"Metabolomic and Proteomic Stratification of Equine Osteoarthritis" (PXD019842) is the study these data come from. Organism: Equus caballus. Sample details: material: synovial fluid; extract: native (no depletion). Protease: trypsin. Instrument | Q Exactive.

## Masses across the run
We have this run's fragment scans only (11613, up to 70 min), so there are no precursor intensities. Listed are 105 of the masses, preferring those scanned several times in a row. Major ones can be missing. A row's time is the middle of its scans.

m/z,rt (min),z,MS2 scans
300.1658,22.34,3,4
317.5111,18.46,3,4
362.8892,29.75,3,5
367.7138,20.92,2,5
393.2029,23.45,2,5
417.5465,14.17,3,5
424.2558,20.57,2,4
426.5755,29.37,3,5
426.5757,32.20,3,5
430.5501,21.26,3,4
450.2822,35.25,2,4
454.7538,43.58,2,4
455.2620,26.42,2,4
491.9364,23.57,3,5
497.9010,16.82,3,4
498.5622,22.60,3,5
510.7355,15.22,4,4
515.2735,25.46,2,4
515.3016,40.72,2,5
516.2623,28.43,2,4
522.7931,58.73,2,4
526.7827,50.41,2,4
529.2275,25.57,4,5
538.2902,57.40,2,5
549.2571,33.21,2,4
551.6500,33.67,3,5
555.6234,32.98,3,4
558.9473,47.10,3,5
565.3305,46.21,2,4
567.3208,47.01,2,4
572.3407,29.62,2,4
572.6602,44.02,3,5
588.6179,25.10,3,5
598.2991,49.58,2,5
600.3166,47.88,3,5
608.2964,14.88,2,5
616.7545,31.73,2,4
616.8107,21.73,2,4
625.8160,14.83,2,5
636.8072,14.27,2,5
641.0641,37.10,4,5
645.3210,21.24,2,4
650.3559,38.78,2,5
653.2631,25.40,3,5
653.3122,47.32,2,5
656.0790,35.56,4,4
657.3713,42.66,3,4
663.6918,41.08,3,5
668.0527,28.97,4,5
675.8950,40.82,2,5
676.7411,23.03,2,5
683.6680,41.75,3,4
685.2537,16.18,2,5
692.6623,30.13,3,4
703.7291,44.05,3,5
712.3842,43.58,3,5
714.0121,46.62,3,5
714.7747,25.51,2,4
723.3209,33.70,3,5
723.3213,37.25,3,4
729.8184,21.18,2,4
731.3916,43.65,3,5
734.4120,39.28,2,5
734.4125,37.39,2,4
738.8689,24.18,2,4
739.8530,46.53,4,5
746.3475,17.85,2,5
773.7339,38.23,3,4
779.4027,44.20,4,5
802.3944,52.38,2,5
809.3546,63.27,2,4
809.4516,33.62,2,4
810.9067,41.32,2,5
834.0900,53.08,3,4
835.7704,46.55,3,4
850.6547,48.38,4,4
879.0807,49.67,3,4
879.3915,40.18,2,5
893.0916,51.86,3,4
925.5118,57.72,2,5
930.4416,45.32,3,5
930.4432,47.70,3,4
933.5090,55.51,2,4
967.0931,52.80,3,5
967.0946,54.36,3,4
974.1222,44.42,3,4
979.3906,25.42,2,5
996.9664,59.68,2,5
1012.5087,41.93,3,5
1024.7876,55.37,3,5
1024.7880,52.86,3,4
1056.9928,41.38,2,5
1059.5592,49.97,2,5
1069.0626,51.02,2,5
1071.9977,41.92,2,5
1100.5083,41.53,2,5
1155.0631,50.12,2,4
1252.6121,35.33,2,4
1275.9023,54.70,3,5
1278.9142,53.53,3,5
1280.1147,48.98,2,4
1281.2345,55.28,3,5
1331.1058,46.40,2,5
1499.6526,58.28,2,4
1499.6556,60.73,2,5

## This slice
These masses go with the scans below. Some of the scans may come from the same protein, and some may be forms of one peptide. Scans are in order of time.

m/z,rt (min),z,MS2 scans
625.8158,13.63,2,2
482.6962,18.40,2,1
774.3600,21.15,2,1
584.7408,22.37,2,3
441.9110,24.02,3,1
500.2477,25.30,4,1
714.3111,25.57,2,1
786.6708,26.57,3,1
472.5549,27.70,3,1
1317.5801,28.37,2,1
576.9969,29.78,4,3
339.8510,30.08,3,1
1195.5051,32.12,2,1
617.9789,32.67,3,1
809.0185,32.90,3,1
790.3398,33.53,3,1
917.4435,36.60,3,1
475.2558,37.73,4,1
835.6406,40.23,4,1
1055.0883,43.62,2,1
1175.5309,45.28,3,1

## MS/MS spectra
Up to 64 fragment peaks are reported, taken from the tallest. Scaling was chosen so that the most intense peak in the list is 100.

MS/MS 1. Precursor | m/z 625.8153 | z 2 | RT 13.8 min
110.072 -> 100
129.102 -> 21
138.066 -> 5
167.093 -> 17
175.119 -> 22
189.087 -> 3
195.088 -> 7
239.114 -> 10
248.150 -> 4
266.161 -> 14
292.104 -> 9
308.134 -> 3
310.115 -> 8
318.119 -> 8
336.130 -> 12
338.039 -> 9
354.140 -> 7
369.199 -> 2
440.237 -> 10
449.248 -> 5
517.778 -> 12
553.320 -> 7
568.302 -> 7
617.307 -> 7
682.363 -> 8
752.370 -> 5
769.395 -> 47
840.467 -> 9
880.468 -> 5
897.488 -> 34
Peak identities:
175.12,y1
369.20,y2
440.24,y3
553.32,y4
682.36,y5
769.40,y6
897.49,y7
449.25,y7²⁺
517.78,y8²⁺
568.30,y9²⁺
354.14,b3
752.37,y6-NH3
880.47,y7-NH3
336.13,b3-H2O
189.09,a2
617.31,parent-NH3²⁺
239.11,int TH
266.16,int HK
110.07,immonium H
Peptide matches:
* DTHKSEIAH[Carbamidomethyl]R (prob. 0.90)
From: Albumin (ALB, P35747)

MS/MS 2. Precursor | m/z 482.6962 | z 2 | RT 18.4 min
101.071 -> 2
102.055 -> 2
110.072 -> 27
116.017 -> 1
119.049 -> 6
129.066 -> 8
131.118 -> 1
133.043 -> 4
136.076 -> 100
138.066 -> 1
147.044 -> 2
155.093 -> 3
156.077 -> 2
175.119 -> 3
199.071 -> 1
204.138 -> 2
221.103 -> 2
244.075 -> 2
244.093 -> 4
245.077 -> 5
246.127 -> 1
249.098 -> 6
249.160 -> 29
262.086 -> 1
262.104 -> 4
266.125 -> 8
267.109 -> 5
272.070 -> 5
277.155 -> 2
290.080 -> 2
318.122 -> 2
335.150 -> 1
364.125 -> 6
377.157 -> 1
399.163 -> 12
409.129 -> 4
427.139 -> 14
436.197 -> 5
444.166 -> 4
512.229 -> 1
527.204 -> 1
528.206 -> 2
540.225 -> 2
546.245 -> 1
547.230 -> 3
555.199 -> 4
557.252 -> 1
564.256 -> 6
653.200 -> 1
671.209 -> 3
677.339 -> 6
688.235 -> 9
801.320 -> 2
Peak identities:
262.10,y2
399.16,y3
528.21,y4
688.24,y5
801.32,y6
277.16,b2
244.09,y2-H2O
245.08,y2-NH3
671.21,y5-NH3
249.16,a2
249.10,int EH-H2O
262.09,int C[Carbamidomethyl]E-CO
266.13,int HQ
267.11,int EH
272.07,int C[Carbamidomethyl]E-H2O
290.08,int C[Carbamidomethyl]E
409.13,int C[Carbamidomethyl]EH-H2O
427.14,int C[Carbamidomethyl]EH
540.23,int IC[Carbamidomethyl]EH
555.20,int C[Carbamidomethyl]EHQ
101.07,immonium Q
102.06,immonium E
110.07,immonium H
133.04,immonium C(cam)
136.08,immonium Y
Peptide matches:
* YIC[Carbamidomethyl]EHQD (prob. 0.99)
From: Albumin (ALB, P35747)

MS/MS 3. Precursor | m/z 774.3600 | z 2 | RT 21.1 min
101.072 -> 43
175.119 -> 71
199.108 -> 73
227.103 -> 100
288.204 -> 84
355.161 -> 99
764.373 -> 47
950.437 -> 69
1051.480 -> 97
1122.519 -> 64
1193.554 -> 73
Peak identities:
175.12,y1
764.37,y7
950.44,y9
1051.48,y10
1122.52,y11
1193.55,y12
227.10,b2
355.16,b3
199.11,a2
101.07,immonium Q
Peptide matches:
* PEQAATGEC[Carbamidomethyl]TATVGR (prob. 0.99)
From: Thiol proteinase inhibitor (KNG1, F7C0D9)

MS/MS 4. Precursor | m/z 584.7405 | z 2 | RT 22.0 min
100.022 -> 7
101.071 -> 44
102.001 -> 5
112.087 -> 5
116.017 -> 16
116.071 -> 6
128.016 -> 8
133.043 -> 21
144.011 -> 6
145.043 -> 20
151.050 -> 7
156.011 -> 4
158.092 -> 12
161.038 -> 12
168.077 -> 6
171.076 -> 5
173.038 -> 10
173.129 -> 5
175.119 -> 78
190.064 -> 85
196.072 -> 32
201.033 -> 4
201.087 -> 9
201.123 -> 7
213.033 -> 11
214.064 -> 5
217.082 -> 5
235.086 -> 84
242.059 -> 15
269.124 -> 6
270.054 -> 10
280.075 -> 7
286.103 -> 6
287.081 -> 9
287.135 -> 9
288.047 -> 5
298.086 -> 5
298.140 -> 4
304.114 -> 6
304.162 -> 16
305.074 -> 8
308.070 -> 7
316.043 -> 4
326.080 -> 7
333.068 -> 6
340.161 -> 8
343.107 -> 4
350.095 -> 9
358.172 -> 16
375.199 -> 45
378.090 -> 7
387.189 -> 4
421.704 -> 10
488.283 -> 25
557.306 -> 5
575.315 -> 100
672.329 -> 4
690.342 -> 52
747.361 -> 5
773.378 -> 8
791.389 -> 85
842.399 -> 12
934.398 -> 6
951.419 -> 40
Peak identities:
175.12,y1
304.16,y2
375.20,y3
488.28,y4
575.32,y5
690.34,y6
791.39,y7
951.42,y8
378.09,b2
158.09,y1-NH3
287.14,y2-NH3
358.17,y3-NH3
557.31,y5-H2O
672.33,y6-H2O
773.38,y7-H2O
387.19,y7-H2O²⁺
934.40,y8-NH3
190.06,a1
350.10,a2
173.13,int SL-CO
201.09,int AE
201.12,int SL
217.08,int TD
286.10,int TDS-H2O
304.11,int TDS
112.09,immonium R-NH3
133.04,immonium C(cam)
Peptide matches:
* [Carbamidomethyl]-C[Carbamidomethyl]C[Carbamidomethyl]TDSLAER (prob. 0.90)
From: Albumin (ALB, P35747)

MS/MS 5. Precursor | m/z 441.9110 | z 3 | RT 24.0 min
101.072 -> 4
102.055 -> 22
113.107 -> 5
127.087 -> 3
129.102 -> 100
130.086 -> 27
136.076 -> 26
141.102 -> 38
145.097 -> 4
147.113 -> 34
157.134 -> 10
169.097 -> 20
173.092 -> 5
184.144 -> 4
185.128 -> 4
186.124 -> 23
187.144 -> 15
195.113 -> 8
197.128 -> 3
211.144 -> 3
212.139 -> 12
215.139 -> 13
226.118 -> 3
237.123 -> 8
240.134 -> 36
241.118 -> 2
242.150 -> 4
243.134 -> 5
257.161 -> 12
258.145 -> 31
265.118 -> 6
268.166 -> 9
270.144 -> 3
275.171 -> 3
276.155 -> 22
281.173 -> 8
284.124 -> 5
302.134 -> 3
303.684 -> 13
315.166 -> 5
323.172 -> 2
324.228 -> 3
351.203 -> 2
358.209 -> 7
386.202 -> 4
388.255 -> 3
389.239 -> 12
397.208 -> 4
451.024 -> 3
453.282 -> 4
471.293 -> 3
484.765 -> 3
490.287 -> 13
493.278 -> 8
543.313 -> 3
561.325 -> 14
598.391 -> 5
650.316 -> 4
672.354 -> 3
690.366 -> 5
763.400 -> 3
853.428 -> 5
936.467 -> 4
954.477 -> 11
Peak identities:
147.11,y1
276.16,y2
389.24,y3
490.29,y4
561.33,y5
690.37,y6
853.43,y7
954.48,y8
242.15,b2
471.29,b4
763.40,b6
129.10,y1-H2O
130.09,y1-NH3
258.15,y2-H2O
543.31,y5-H2O
672.35,y6-H2O
936.47,y8-H2O
453.28,b4-H2O
284.12,int EAT-H2O
302.13,int EAT
102.06,immonium E
136.08,immonium Y
Peptide matches:
* [Carbamidomethyl]-IAKTYEATLEK (prob. 0.65)
* IAK[Carbamidomethyl]TYEATLEK (prob. 0.05)
The fragments leave the site open.
From: Albumin (ALB, P35747), if the peptide is right

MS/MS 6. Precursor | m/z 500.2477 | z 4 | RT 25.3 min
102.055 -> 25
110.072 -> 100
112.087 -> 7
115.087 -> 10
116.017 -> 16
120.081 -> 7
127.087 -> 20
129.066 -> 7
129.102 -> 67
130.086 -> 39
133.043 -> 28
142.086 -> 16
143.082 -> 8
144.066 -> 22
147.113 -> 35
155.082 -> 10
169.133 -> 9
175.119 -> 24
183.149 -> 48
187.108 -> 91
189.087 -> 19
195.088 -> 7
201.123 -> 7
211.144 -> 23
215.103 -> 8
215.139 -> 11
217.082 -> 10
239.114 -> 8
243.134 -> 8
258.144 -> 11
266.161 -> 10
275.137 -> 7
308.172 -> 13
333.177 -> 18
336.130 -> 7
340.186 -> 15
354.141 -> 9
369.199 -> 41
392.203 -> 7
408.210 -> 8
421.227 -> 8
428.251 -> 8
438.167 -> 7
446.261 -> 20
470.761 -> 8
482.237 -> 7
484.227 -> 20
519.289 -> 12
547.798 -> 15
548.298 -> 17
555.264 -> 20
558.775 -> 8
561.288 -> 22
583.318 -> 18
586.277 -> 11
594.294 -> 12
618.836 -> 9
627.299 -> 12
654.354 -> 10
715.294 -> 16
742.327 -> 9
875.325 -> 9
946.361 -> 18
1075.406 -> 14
Peak identities:
147.11,y1
333.18,y3
446.26,y4
561.29,y5
558.78,y9²⁺
594.29,y10²⁺
217.08,b2
354.14,b3
482.24,b4
129.10,y1-H2O
130.09,y1-NH3
258.14,y2-H2O
428.25,y4-H2O
336.13,b3-H2O
189.09,a2
102.06,immonium E
110.07,immonium H
112.09,immonium R-NH3
120.08,immonium F
Peptide matches:
* DTHKSEIAHRFN[Deamidated]DLGEK (prob. 0.95)
From: Albumin (ALB, P35747)

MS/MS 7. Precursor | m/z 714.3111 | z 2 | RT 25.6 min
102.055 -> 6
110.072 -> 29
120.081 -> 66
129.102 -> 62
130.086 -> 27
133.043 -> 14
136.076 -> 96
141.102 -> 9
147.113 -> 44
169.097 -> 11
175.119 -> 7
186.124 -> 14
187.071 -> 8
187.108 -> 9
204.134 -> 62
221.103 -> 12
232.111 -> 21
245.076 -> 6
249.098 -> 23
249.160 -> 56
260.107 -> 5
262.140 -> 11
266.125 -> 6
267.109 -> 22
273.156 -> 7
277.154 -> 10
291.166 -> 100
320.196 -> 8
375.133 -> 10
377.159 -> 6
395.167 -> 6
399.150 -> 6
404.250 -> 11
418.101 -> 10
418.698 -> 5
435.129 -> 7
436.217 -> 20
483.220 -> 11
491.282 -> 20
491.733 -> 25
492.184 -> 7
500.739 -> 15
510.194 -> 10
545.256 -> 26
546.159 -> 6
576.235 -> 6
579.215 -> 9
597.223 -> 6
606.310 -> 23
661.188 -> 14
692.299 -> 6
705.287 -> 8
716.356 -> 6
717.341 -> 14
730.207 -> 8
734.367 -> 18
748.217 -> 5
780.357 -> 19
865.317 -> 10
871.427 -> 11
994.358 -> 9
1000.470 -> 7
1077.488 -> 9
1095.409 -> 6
Peak identities:
147.11,y1
204.13,y2
291.17,y3
404.25,y4
491.28,y5
606.31,y6
734.37,y7
871.43,y8
436.22,y8²⁺
1000.47,y9
500.74,y9²⁺
576.24,y10²⁺
277.15,b2
129.10,y1-H2O
130.09,y1-NH3
186.12,y2-H2O
187.11,y2-NH3
273.16,y3-H2O
716.36,y7-H2O
717.34,y7-NH3
491.73,y9-H2O²⁺
249.16,a2
249.10,int EH-H2O
266.13,int HQ
267.11,int EH
377.16,int EHQ-H2O
395.17,int EHQ
418.10,int C[Trioxidation]EH
510.19,int EHQD
546.16,int C[Trioxidation]EHQ
102.06,immonium E
110.07,immonium H
136.08,immonium Y
Peptide matches:
* YIC[Trioxidation]EHQDSISGK (prob. 0.90)
From: Albumin (ALB, P35747)

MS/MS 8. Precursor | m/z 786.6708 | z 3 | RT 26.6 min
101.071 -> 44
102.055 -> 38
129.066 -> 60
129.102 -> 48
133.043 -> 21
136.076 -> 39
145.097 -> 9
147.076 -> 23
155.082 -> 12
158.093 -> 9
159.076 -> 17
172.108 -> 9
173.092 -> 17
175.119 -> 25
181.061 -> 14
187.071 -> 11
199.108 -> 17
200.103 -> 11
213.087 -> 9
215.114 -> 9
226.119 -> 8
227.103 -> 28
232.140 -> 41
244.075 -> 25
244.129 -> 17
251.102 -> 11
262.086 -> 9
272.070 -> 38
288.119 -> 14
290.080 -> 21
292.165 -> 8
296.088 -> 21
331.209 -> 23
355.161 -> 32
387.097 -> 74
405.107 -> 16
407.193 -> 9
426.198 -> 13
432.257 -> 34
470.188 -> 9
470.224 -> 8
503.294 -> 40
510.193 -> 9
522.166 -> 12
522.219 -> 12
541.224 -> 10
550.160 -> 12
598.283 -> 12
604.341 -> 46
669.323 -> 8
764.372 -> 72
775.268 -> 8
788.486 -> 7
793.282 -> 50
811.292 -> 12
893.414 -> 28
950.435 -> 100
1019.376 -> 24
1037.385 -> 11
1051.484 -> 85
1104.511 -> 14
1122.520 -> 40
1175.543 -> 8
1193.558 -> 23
Compared with scan 3, this peptide measures about 810.29 Da heavier. The peaks in common include scan 3's y1, y7, y9, y10, y11 and y12. Moved by the same mass: scan 3's b2 to 1037.39 (b8 here).
Peak identities:
175.12,y1
232.14,y2
331.21,y3
432.26,y4
503.29,y5
604.34,y6
764.37,y7
893.41,y8
950.44,y9
1051.48,y10
1122.52,y11
1193.56,y12
290.08,b2
405.11,b3
811.29,b6
1037.39,b8
158.09,y1-NH3
215.11,y2-NH3
1104.51,y11-H2O
1175.54,y12-H2O
272.07,b2-H2O
387.10,b3-H2O
550.16,b4-H2O
793.28,b6-H2O
1019.38,b8-H2O
510.19,b8-H2O²⁺
102.06,a1
262.09,a2
145.10,int AT-CO
155.08,int AT-H2O
159.08,int TG
172.11,int QA-CO
173.09,int AT
187.07,int GE
199.11,int PE-CO
200.10,int QA
213.09,int DP
227.10,int PE
244.13,int KD
288.12,int TGE
292.17,int YK
355.16,int PEQ
407.19,int DYK
426.20,int PEQA
470.19,int DPEQ
470.22,int KDPE
522.22,int DYKD
598.28,int PEQAAT
101.07,immonium Q
133.04,immonium C(cam)
136.08,immonium Y
Peptide matches:
* EC[Carbamidomethyl]DYKDPEQAATGEC[Carbamidomethyl]TATVGR (prob. 0.99)
From: Thiol proteinase inhibitor (KNG1, F7C0D9)

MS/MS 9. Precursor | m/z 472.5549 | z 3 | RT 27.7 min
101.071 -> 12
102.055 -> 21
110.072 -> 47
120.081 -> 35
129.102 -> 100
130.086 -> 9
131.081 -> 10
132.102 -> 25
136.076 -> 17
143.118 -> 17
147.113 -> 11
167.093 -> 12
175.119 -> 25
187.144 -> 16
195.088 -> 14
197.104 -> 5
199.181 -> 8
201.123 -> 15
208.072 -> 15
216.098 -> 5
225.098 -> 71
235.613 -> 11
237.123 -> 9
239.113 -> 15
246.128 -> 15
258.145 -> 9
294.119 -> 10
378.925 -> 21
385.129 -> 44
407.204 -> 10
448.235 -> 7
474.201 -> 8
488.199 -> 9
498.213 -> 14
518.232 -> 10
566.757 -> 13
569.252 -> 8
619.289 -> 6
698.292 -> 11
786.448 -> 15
Peak identities:
132.10,y1
619.29,y5
225.10,b2
385.13,b3
498.21,b4
569.25,b5
698.29,b6
197.10,a2
474.20,int C[Carbamidomethyl]IAE
488.20,int KEDD
102.06,immonium E
110.07,immonium H
Peptide matches:
* SHC[Carbamidomethyl]IAEVKEDDL (prob. 0.99)
From: Albumin (ALB, P35747)

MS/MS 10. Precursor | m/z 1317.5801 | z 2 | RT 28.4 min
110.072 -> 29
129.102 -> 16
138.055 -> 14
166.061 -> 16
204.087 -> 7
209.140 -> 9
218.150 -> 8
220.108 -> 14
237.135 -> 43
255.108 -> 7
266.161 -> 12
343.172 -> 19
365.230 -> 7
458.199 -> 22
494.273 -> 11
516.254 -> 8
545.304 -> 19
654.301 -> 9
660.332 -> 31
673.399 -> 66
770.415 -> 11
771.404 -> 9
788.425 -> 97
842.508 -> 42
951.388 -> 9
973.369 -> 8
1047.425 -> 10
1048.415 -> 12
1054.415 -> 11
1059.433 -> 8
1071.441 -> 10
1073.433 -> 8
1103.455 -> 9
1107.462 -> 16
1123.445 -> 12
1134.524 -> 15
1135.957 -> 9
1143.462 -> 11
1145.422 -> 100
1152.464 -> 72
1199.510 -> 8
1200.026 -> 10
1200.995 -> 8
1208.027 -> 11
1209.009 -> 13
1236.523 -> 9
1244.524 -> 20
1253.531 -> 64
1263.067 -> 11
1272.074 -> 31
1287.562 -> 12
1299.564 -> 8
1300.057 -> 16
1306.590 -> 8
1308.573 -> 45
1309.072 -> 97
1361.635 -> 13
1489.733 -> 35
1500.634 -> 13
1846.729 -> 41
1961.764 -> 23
Peak identities:
218.15,y2
673.40,y6
788.43,y7
1134.52,y10
1199.51,y20²⁺
237.14,b2
365.23,b3
494.27,b4
654.30,b5
951.39,b7
1123.45,b9
1236.52,b10
1500.63,b12
1846.73,b15
1961.76,b16
1059.43,b17²⁺
1152.46,b19²⁺
1209.01,b20²⁺
1244.52,b21²⁺
129.10,y1-H2O
770.42,y7-H2O
771.40,y7-NH3
1143.46,b19-H2O²⁺
209.14,a2
1308.57,parent-H2O²⁺
1309.07,parent-NH3²⁺
266.16,int HK
343.17,int DRA
458.20,int ADDR
110.07,immonium H
Peptide matches:
* VHKEC[Carbamidomethyl]C[Carbamidomethyl]HGDLLEC[Carbamidomethyl]ADDRADLAK plus a sodium ion in place of a proton (+21.982 Da), site not determined (prob. 0.90)
From: Albumin (ALB, P35747)

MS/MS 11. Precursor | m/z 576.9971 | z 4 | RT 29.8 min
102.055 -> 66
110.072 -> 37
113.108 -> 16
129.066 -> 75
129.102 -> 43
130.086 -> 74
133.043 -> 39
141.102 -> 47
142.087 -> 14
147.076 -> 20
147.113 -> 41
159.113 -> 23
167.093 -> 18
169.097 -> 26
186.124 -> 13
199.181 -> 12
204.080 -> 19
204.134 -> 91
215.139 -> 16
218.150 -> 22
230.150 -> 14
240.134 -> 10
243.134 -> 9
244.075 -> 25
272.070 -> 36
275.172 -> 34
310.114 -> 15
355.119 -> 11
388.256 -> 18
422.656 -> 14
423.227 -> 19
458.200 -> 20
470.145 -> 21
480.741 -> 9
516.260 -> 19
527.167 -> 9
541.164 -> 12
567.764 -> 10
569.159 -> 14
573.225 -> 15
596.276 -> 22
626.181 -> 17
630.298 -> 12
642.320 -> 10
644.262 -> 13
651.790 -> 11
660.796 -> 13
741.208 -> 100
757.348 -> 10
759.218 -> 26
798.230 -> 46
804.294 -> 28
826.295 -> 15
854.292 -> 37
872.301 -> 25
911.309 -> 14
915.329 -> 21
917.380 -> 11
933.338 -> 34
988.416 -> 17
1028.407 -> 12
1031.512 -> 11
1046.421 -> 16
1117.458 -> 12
Peak identities: no ion series assigned
Peptide matches: unknown

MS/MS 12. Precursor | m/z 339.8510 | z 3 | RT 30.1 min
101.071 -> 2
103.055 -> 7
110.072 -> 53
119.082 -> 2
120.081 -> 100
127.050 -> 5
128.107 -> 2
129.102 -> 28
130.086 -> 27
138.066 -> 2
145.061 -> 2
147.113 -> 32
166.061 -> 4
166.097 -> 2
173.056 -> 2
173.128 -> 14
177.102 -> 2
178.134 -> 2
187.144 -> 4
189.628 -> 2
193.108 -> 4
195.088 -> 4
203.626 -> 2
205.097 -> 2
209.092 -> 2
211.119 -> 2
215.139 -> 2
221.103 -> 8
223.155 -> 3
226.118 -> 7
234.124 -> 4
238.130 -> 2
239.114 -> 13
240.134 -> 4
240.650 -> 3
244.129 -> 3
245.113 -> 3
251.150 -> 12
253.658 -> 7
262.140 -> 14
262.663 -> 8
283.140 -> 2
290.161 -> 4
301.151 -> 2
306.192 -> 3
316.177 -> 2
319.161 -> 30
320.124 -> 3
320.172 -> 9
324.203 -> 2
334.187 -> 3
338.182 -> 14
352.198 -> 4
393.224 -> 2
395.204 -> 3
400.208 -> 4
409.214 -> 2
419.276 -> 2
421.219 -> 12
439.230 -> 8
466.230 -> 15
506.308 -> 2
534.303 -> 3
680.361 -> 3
Peak identities:
147.11,y1
262.14,y2
319.16,y3
466.23,y4
290.16,y5²⁺
680.36,y6
409.21,y7²⁺
338.18,b3
439.23,b4
129.10,y1-H2O
130.09,y1-NH3
244.13,y2-H2O
245.11,y2-NH3
301.15,y3-H2O
400.21,y7-H2O²⁺
320.17,b3-H2O
421.22,b4-H2O
534.30,b5-H2O
173.13,a2
145.06,int GD-CO
173.06,int GD
177.10,int FG-CO
187.14,int TL-CO
205.10,int FG
211.12,int HT-CO
215.14,int TL
221.10,int HT-H2O
223.16,int LH-CO
239.11,int HT
251.15,int LH
320.12,int FGD
334.19,int LHT-H2O
352.20,int LHT
110.07,immonium H
120.08,immonium F
Peptide matches:
* SLHTLFGDK (prob. 0.99)
From: Albumin (ALB, P35747)

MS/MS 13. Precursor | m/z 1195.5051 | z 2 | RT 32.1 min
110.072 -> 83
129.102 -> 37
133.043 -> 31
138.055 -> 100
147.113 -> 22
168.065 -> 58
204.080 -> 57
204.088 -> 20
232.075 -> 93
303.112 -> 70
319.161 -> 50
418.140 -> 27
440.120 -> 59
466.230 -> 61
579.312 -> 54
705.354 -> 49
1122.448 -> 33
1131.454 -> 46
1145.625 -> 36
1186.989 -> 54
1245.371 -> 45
Peak identities:
147.11,y1
319.16,y3
466.23,y4
579.31,y5
1145.63,y10
232.08,b2
303.11,b3
440.12,b4
1245.37,b11
1122.45,b20²⁺
129.10,y1-H2O
133.04,a1
204.08,a2
1186.99,parent-NH3²⁺
110.07,immonium H
Peptide matches:
* C[Carbamidomethyl]AADESAENC[Carbamidomethyl]DKSLHTLFGDK with a sodium ion in place of a proton (+21.982 Da); the site is not settled (prob. 0.40)
From: Albumin (ALB, P35747), if the peptide is right

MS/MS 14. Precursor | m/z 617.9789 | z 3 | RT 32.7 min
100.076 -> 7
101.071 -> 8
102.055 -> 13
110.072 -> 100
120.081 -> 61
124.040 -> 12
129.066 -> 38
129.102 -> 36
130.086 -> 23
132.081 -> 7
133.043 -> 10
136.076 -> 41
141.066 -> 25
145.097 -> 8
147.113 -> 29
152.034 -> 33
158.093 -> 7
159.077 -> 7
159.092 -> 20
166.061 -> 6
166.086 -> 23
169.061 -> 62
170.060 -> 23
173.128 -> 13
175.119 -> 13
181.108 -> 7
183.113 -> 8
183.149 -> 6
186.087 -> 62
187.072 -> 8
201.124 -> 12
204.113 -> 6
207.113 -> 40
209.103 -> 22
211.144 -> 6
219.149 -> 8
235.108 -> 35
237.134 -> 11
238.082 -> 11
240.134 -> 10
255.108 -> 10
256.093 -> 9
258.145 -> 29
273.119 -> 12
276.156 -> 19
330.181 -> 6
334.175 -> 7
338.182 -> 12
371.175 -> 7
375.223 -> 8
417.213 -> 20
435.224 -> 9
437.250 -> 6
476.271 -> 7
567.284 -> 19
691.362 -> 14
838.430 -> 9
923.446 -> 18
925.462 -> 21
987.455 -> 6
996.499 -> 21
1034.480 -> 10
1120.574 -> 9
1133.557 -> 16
Peak identities:
147.11,y1
276.16,y2
375.22,y3
476.27,y4
691.36,y7
838.43,y8
925.46,y9
996.50,y10
1133.56,y11
567.28,y11²⁺
186.09,b2
273.12,b3
129.10,y1-H2O
130.09,y1-NH3
258.15,y2-H2O
169.06,b2-NH3
255.11,b3-H2O
256.09,b3-NH3
158.09,a2
141.07,int AS-H2O
159.08,int AS
173.13,int VT-CO
181.11,int HA-CO
183.11,int VT-H2O
201.12,int VT
207.11,int SF-CO
209.10,int HA
235.11,int SF
237.13,int VH
334.18,int SFV
338.18,int TVH
435.22,int SFVT
437.25,int VTVH
101.07,immonium Q
102.06,immonium E
110.07,immonium H
120.08,immonium F
Peptide matches:
* GQSFVTVHASFGGTTVEK (prob. 0.99)
From: Complement C3 (C3, A0A9L0RG95)

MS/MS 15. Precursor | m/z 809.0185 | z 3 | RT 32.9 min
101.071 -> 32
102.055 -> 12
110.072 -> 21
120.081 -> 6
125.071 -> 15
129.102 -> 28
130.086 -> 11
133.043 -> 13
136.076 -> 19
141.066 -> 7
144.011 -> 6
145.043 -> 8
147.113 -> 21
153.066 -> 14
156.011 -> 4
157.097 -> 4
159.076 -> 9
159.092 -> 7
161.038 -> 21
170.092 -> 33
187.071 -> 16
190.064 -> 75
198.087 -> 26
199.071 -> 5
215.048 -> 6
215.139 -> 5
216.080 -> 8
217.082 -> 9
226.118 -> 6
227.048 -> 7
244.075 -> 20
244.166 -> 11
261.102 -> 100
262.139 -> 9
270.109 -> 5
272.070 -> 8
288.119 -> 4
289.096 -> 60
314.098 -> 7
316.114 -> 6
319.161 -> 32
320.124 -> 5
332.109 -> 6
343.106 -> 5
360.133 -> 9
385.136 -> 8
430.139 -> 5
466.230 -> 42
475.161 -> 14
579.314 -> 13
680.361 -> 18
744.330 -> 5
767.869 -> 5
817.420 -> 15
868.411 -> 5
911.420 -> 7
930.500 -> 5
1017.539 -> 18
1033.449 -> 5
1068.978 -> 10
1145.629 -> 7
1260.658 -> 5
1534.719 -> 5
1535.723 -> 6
Against scan 12, this peptide measures about 1407.50 Da heavier. Shared peaks include scan 12's y1, y2, y3, y4 and y6.
Peak identities:
147.11,y1
262.14,y2
319.16,y3
466.23,y4
579.31,y5
680.36,y6
817.42,y7
930.50,y8
1017.54,y9
1145.63,y10
1260.66,y11
1534.72,y13
767.87,y13²⁺
911.42,y16²⁺
1068.98,y19²⁺
289.10,b2
360.13,b3
475.16,b4
129.10,y1-H2O
130.09,y1-NH3
190.06,a1
261.10,a2
141.07,int SA-H2O
159.08,int SA
187.07,int AD
199.07,int ES-H2O
215.14,int TL
217.08,int ES
270.11,int ESA-H2O
288.12,int ESA
314.10,int DES-H2O
316.11,int ADE
320.12,int FGD
332.11,int DES
102.06,immonium E
110.07,immonium H
120.08,immonium F
133.04,immonium C(cam)
1535.72,y13+i
Peptide matches:
* [Carbamidomethyl]-C[Carbamidomethyl]AADESAENC[Carbamidomethyl]DKSLHTLFGDK (prob. 0.55)
From: Albumin (ALB, P35747), if the peptide is right

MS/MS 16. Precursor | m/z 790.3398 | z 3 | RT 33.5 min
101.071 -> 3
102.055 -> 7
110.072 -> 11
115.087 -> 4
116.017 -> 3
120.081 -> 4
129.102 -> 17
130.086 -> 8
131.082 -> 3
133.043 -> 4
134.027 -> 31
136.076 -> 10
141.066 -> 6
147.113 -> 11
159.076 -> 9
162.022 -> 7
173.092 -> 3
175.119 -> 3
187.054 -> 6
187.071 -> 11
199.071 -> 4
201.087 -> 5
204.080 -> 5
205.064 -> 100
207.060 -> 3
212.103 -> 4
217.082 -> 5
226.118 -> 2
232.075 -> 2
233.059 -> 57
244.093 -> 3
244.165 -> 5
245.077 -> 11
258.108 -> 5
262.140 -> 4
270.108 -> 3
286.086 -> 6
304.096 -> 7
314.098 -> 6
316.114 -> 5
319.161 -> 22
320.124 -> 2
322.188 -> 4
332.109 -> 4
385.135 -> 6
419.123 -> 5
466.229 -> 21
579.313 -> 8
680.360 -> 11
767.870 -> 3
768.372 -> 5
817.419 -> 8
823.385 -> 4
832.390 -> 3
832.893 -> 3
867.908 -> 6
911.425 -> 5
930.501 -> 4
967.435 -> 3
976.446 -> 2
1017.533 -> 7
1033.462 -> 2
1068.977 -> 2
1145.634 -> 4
Peak identities: no ion series assigned
Peptide matches: none found

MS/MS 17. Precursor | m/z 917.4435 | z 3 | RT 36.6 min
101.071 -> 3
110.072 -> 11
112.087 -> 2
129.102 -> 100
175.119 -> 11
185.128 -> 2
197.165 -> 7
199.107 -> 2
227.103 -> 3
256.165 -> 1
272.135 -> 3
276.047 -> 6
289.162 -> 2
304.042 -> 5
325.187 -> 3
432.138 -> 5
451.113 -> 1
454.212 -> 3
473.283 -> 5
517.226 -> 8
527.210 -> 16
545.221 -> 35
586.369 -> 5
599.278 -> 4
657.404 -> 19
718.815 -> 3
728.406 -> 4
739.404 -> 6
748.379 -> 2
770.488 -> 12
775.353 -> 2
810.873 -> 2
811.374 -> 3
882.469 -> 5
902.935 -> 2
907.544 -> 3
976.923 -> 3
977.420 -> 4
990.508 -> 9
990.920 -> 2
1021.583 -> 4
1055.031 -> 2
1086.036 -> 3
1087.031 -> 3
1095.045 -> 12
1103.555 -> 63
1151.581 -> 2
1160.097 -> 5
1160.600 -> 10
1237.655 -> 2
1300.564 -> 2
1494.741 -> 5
Peak identities:
175.12,y1
289.16,y2
473.28,y4
586.37,y5
657.40,y6
770.49,y7
907.54,y8
1021.58,y9
1237.66,y11
1494.74,y13
882.47,y15²⁺
990.51,y17²⁺
1055.03,y18²⁺
1103.56,y19²⁺
1160.10,y20²⁺
304.04,b2
432.14,b3
545.22,b4
990.92,b16²⁺
272.14,y2-NH3
1095.05,y19-NH3²⁺
1151.58,y20-NH3²⁺
527.21,b4-H2O
276.05,a2
517.23,a4
185.13,int LA
199.11,int PE-CO
227.10,int PE
256.17,int ALA
599.28,int PESER
110.07,immonium H
112.09,immonium R-NH3
1160.60,y20²⁺+i
Peptide matches:
* C[Pyro-carbamidomethyl]C[Carbamidomethyl]KLPESERLPC[Carbamidomethyl]SENHLALALNR (prob. 0.90)
From: Albumin (ALB, P35747)

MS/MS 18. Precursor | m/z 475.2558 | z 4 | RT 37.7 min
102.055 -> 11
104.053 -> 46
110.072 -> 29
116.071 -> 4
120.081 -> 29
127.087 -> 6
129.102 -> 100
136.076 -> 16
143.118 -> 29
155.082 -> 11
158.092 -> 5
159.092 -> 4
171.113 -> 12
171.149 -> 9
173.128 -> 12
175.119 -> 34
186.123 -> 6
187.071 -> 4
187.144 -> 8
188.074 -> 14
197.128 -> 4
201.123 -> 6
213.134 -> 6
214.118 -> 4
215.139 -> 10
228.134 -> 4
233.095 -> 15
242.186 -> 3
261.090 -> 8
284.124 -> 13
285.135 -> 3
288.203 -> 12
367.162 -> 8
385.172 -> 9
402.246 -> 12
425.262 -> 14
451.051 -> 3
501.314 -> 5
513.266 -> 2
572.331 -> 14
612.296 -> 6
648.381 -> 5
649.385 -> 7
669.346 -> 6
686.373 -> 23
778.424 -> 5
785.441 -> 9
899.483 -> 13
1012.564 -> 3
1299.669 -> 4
Peak identities:
175.12,y1
288.20,y2
425.26,y3
213.13,y3²⁺
572.33,y4
686.37,y5
785.44,y6
899.48,y7
1012.56,y8
1299.67,y11
261.09,b2
158.09,y1-NH3
669.35,y5-NH3
233.10,a2
127.09,int PG-CO
155.08,int PG
186.12,int NV-CO
187.07,int GE
187.14,int TL-CO
197.13,int TL-H2O
214.12,int NV
215.14,int TL
228.13,int LN
242.19,int LK
284.12,int PGE
285.14,int FH
385.17,int PGET
612.30,int PGETLN
102.06,immonium E
104.05,immonium M
110.07,immonium H
120.08,immonium F
Peptide matches:
* MELKPGETLNVNFHLR (prob. 0.99)
From: a variant or close relative of Complement C3 (C3, A0A9L0RG95)

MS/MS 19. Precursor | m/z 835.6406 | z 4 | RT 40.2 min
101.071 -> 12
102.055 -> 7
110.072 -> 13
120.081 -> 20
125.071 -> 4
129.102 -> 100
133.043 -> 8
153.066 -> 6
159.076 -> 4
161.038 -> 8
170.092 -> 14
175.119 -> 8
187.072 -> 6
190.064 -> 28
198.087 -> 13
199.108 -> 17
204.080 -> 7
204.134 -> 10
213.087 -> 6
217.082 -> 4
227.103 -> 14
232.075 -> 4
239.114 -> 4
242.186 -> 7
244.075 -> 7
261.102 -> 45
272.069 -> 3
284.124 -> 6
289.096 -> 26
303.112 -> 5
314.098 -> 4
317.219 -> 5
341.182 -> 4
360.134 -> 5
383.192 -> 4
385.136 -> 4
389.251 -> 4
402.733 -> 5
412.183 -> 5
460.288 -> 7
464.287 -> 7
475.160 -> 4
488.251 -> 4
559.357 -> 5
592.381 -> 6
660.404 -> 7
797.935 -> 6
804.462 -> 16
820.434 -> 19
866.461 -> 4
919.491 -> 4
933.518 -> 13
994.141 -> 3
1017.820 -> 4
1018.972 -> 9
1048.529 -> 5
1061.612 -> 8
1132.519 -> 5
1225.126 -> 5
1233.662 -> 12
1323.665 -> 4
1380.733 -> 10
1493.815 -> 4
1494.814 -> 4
Peak identities:
175.12,y1
389.25,y3
460.29,y4
559.36,y5
660.40,y6
820.43,y7
933.52,y8
1061.61,y9
1233.66,y11
1380.73,y12
1493.82,y13
797.94,y14²⁺
866.46,y15²⁺
1225.13,y21²⁺
994.14,y26³⁺
1017.82,y27³⁺
289.10,b2
360.13,b3
475.16,b4
190.06,a1
261.10,a2
159.08,int SA
187.07,int AD
217.08,int ES
239.11,int HT
242.19,int KL
102.06,immonium E
110.07,immonium H
120.08,immonium F
133.04,immonium C(cam)
1494.81,y13+i
Peptide matches:
* [Carbamidomethyl]-C[Carbamidomethyl]AADESAENC[Carbamidomethyl]DKSLHTLFGDKLC[Carbamidomethyl]TVATLR (prob. 0.60)
From: Albumin (ALB, P35747), if the peptide is right

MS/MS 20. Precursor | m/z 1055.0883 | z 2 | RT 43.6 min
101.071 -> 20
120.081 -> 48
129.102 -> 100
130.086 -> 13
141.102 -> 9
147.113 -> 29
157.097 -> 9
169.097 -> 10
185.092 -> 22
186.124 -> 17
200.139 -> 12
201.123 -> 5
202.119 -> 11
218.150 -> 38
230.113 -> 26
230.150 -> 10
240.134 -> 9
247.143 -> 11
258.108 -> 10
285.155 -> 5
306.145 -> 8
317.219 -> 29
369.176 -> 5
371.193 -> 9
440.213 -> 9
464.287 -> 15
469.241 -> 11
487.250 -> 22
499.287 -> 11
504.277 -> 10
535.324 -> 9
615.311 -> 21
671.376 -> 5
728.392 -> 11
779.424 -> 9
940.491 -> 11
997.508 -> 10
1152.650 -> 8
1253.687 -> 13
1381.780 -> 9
Peak identities:
147.11,y1
218.15,y2
317.22,y3
464.29,y4
535.32,y5
940.49,y9
1152.65,y11
1253.69,y12
1381.78,y13
230.11,b2
487.25,b4
615.31,b5
728.39,b6
129.10,y1-H2O
130.09,y1-NH3
200.14,y2-H2O
201.12,y2-NH3
469.24,b4-H2O
779.42,b14-NH3²⁺
101.07,a1
202.12,a2
230.15,int TK
247.14,int FV
258.11,int EQ
285.16,int LGN
306.15,int FSA
371.19,int EQL
499.29,int KEQL
120.08,immonium F
Peptide matches:
* [Carbamidomethyl]-ATKEQLKTVLGNFSAFVAK (prob. 0.70)
From: Albumin (ALB, P35747), if the peptide is right

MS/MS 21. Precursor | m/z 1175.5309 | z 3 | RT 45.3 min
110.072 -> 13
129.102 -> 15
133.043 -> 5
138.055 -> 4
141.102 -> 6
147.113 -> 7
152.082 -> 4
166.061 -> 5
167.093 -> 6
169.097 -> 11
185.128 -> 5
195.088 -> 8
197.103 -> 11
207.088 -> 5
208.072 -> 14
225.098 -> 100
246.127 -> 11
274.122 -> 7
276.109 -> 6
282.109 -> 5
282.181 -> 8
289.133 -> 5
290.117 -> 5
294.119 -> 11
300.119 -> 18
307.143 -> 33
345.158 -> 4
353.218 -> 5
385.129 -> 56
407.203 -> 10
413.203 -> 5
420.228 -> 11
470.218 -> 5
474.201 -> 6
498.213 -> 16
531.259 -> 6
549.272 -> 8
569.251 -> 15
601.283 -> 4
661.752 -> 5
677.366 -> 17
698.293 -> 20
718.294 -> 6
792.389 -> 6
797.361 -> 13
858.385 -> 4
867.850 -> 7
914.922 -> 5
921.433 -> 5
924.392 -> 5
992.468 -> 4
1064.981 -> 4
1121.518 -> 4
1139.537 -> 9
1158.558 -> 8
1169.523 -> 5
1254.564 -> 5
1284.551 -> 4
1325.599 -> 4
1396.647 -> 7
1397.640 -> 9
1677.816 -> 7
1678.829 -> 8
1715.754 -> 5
Against scan 9, the neutral mass is about 2108.93 Da heavier. The peaks in common include that scan's b2, b3, b4, b5 and b6.
Peak identities:
147.11,y1
307.14,y2
420.23,y3
549.27,y4
677.37,y5
792.39,y6
921.43,y7
992.47,y8
1139.54,y9
1254.56,y10
1325.60,y11
1396.65,y12
1677.82,y15
225.10,b2
385.13,b3
498.21,b4
569.25,b5
698.29,b6
797.36,b7
1169.52,b10
661.75,b11²⁺
718.29,b12²⁺
867.85,b15²⁺
924.39,b16²⁺
1064.98,b19²⁺
129.10,y1-H2O
289.13,y2-H2O
290.12,y2-NH3
531.26,y4-H2O
207.09,b2-H2O
197.10,a2
470.22,a4
141.10,int PA-CO
169.10,int PA
185.13,int IA
246.13,int C[Carbamidomethyl]I-CO
274.12,int C[Carbamidomethyl]I
282.11,int PSD-H2O
282.18,int LPA
300.12,int PSD
345.16,int C[Carbamidomethyl]IA
353.22,int PALA
413.20,int LPSD
474.20,int C[Carbamidomethyl]IAE
110.07,immonium H
133.04,immonium C(cam)
1397.64,y12+i
1678.83,y15+i
Peptide matches:
* SHC[Carbamidomethyl]IAEVKEDDLPSDLPALAADFAEDKEIC[Carbamidomethyl]K, carrying a calcium ion in place of two protons (+37.947 Da) at an undetermined site (prob. 0.90)
From: Albumin (ALB, P35747)

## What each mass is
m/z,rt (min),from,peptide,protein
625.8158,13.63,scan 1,DTHKSEIAH[Carbamidomethyl]R,ALB
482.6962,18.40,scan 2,YIC[Carbamidomethyl]EHQD,ALB
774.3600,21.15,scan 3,PEQAATGEC[Carbamidomethyl]TATVGR,KNG1
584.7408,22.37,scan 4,[Carbamidomethyl]-C[Carbamidomethyl]C[Carbamidomethyl]TDSLAER,ALB
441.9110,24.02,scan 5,[Carbamidomethyl]-IAKTYEATLEK (uncertain),"ALB, if the peptide is right"
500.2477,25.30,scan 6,DTHKSEIAHRFN[Deamidated]DLGEK,ALB
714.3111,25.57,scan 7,YIC[Trioxidation]EHQDSISGK,ALB
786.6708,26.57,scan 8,EC[Carbamidomethyl]DYKDPEQAATGEC[Carbamidomethyl]TATVGR,KNG1
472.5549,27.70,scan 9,SHC[Carbamidomethyl]IAEVKEDDL,ALB
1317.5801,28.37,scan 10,"VHKEC[Carbamidomethyl]C[Carbamidomethyl]HGDLLEC[Carbamidomethyl]ADDRADLAK plus a sodium ion in place of a proton (+21.982 Da), site not determined",ALB
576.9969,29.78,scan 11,unknown,-
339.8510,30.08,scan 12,SLHTLFGDK,ALB
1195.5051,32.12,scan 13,"C[Carbamidomethyl]AADESAENC[Carbamidomethyl]DKSLHTLFGDK, carrying a sodium ion in place of a proton (+21.982 Da) at an undetermined site (only a guess)","ALB, if the peptide is right"
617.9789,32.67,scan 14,GQSFVTVHASFGGTTVEK,Complement C3 (A0A9L0RG95)
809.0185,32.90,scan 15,[Carbamidomethyl]-C[Carbamidomethyl]AADESAENC[Carbamidomethyl]DKSLHTLFGDK (uncertain),"ALB, if the peptide is right"
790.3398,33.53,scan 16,unknown,-
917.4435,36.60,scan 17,C[Pyro-carbamidomethyl]C[Carbamidomethyl]KLPESERLPC[Carbamidomethyl]SENHLALALNR,ALB
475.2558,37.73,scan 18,MELKPGETLNVNFHLR,a variant or close relative of Complement C3 (A0A9L0RG95)
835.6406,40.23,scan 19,[Carbamidomethyl]-C[Carbamidomethyl]AADESAENC[Carbamidomethyl]DKSLHTLFGDKLC[Carbamidomethyl]TVATLR (uncertain),"ALB, if the peptide is right"
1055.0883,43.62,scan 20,[Carbamidomethyl]-ATKEQLKTVLGNFSAFVAK (uncertain),"ALB, if the peptide is right"
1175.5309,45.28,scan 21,SHC[Carbamidomethyl]IAEVKEDDLPSDLPALAADFAEDKEIC[Carbamidomethyl]K with a calcium ion in place of two protons (+37.947 Da) (unlocalised),ALB

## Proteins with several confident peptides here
- Scans 1, 2, 4, 6, 7, 9, 10, 12, 17 and 21: 10 peptides of Albumin (ALB, P35747). These scans cover residues 25-41, 89-97, 264-297, 310-340, 460-482 and 499-507 of its 607 residues. Scans 5, 13, 15, 19 and 20 may belong here too.
- Scans 3 and 8: 2 peptides of Thiol proteinase inhibitor (KNG1, F7C0D9). These scans cover residues 92-112 of its 429 residues.
- Scans 14 and 18: 2 peptides of Complement C3 (C3, A0A9L0RG95) or of its close relatives.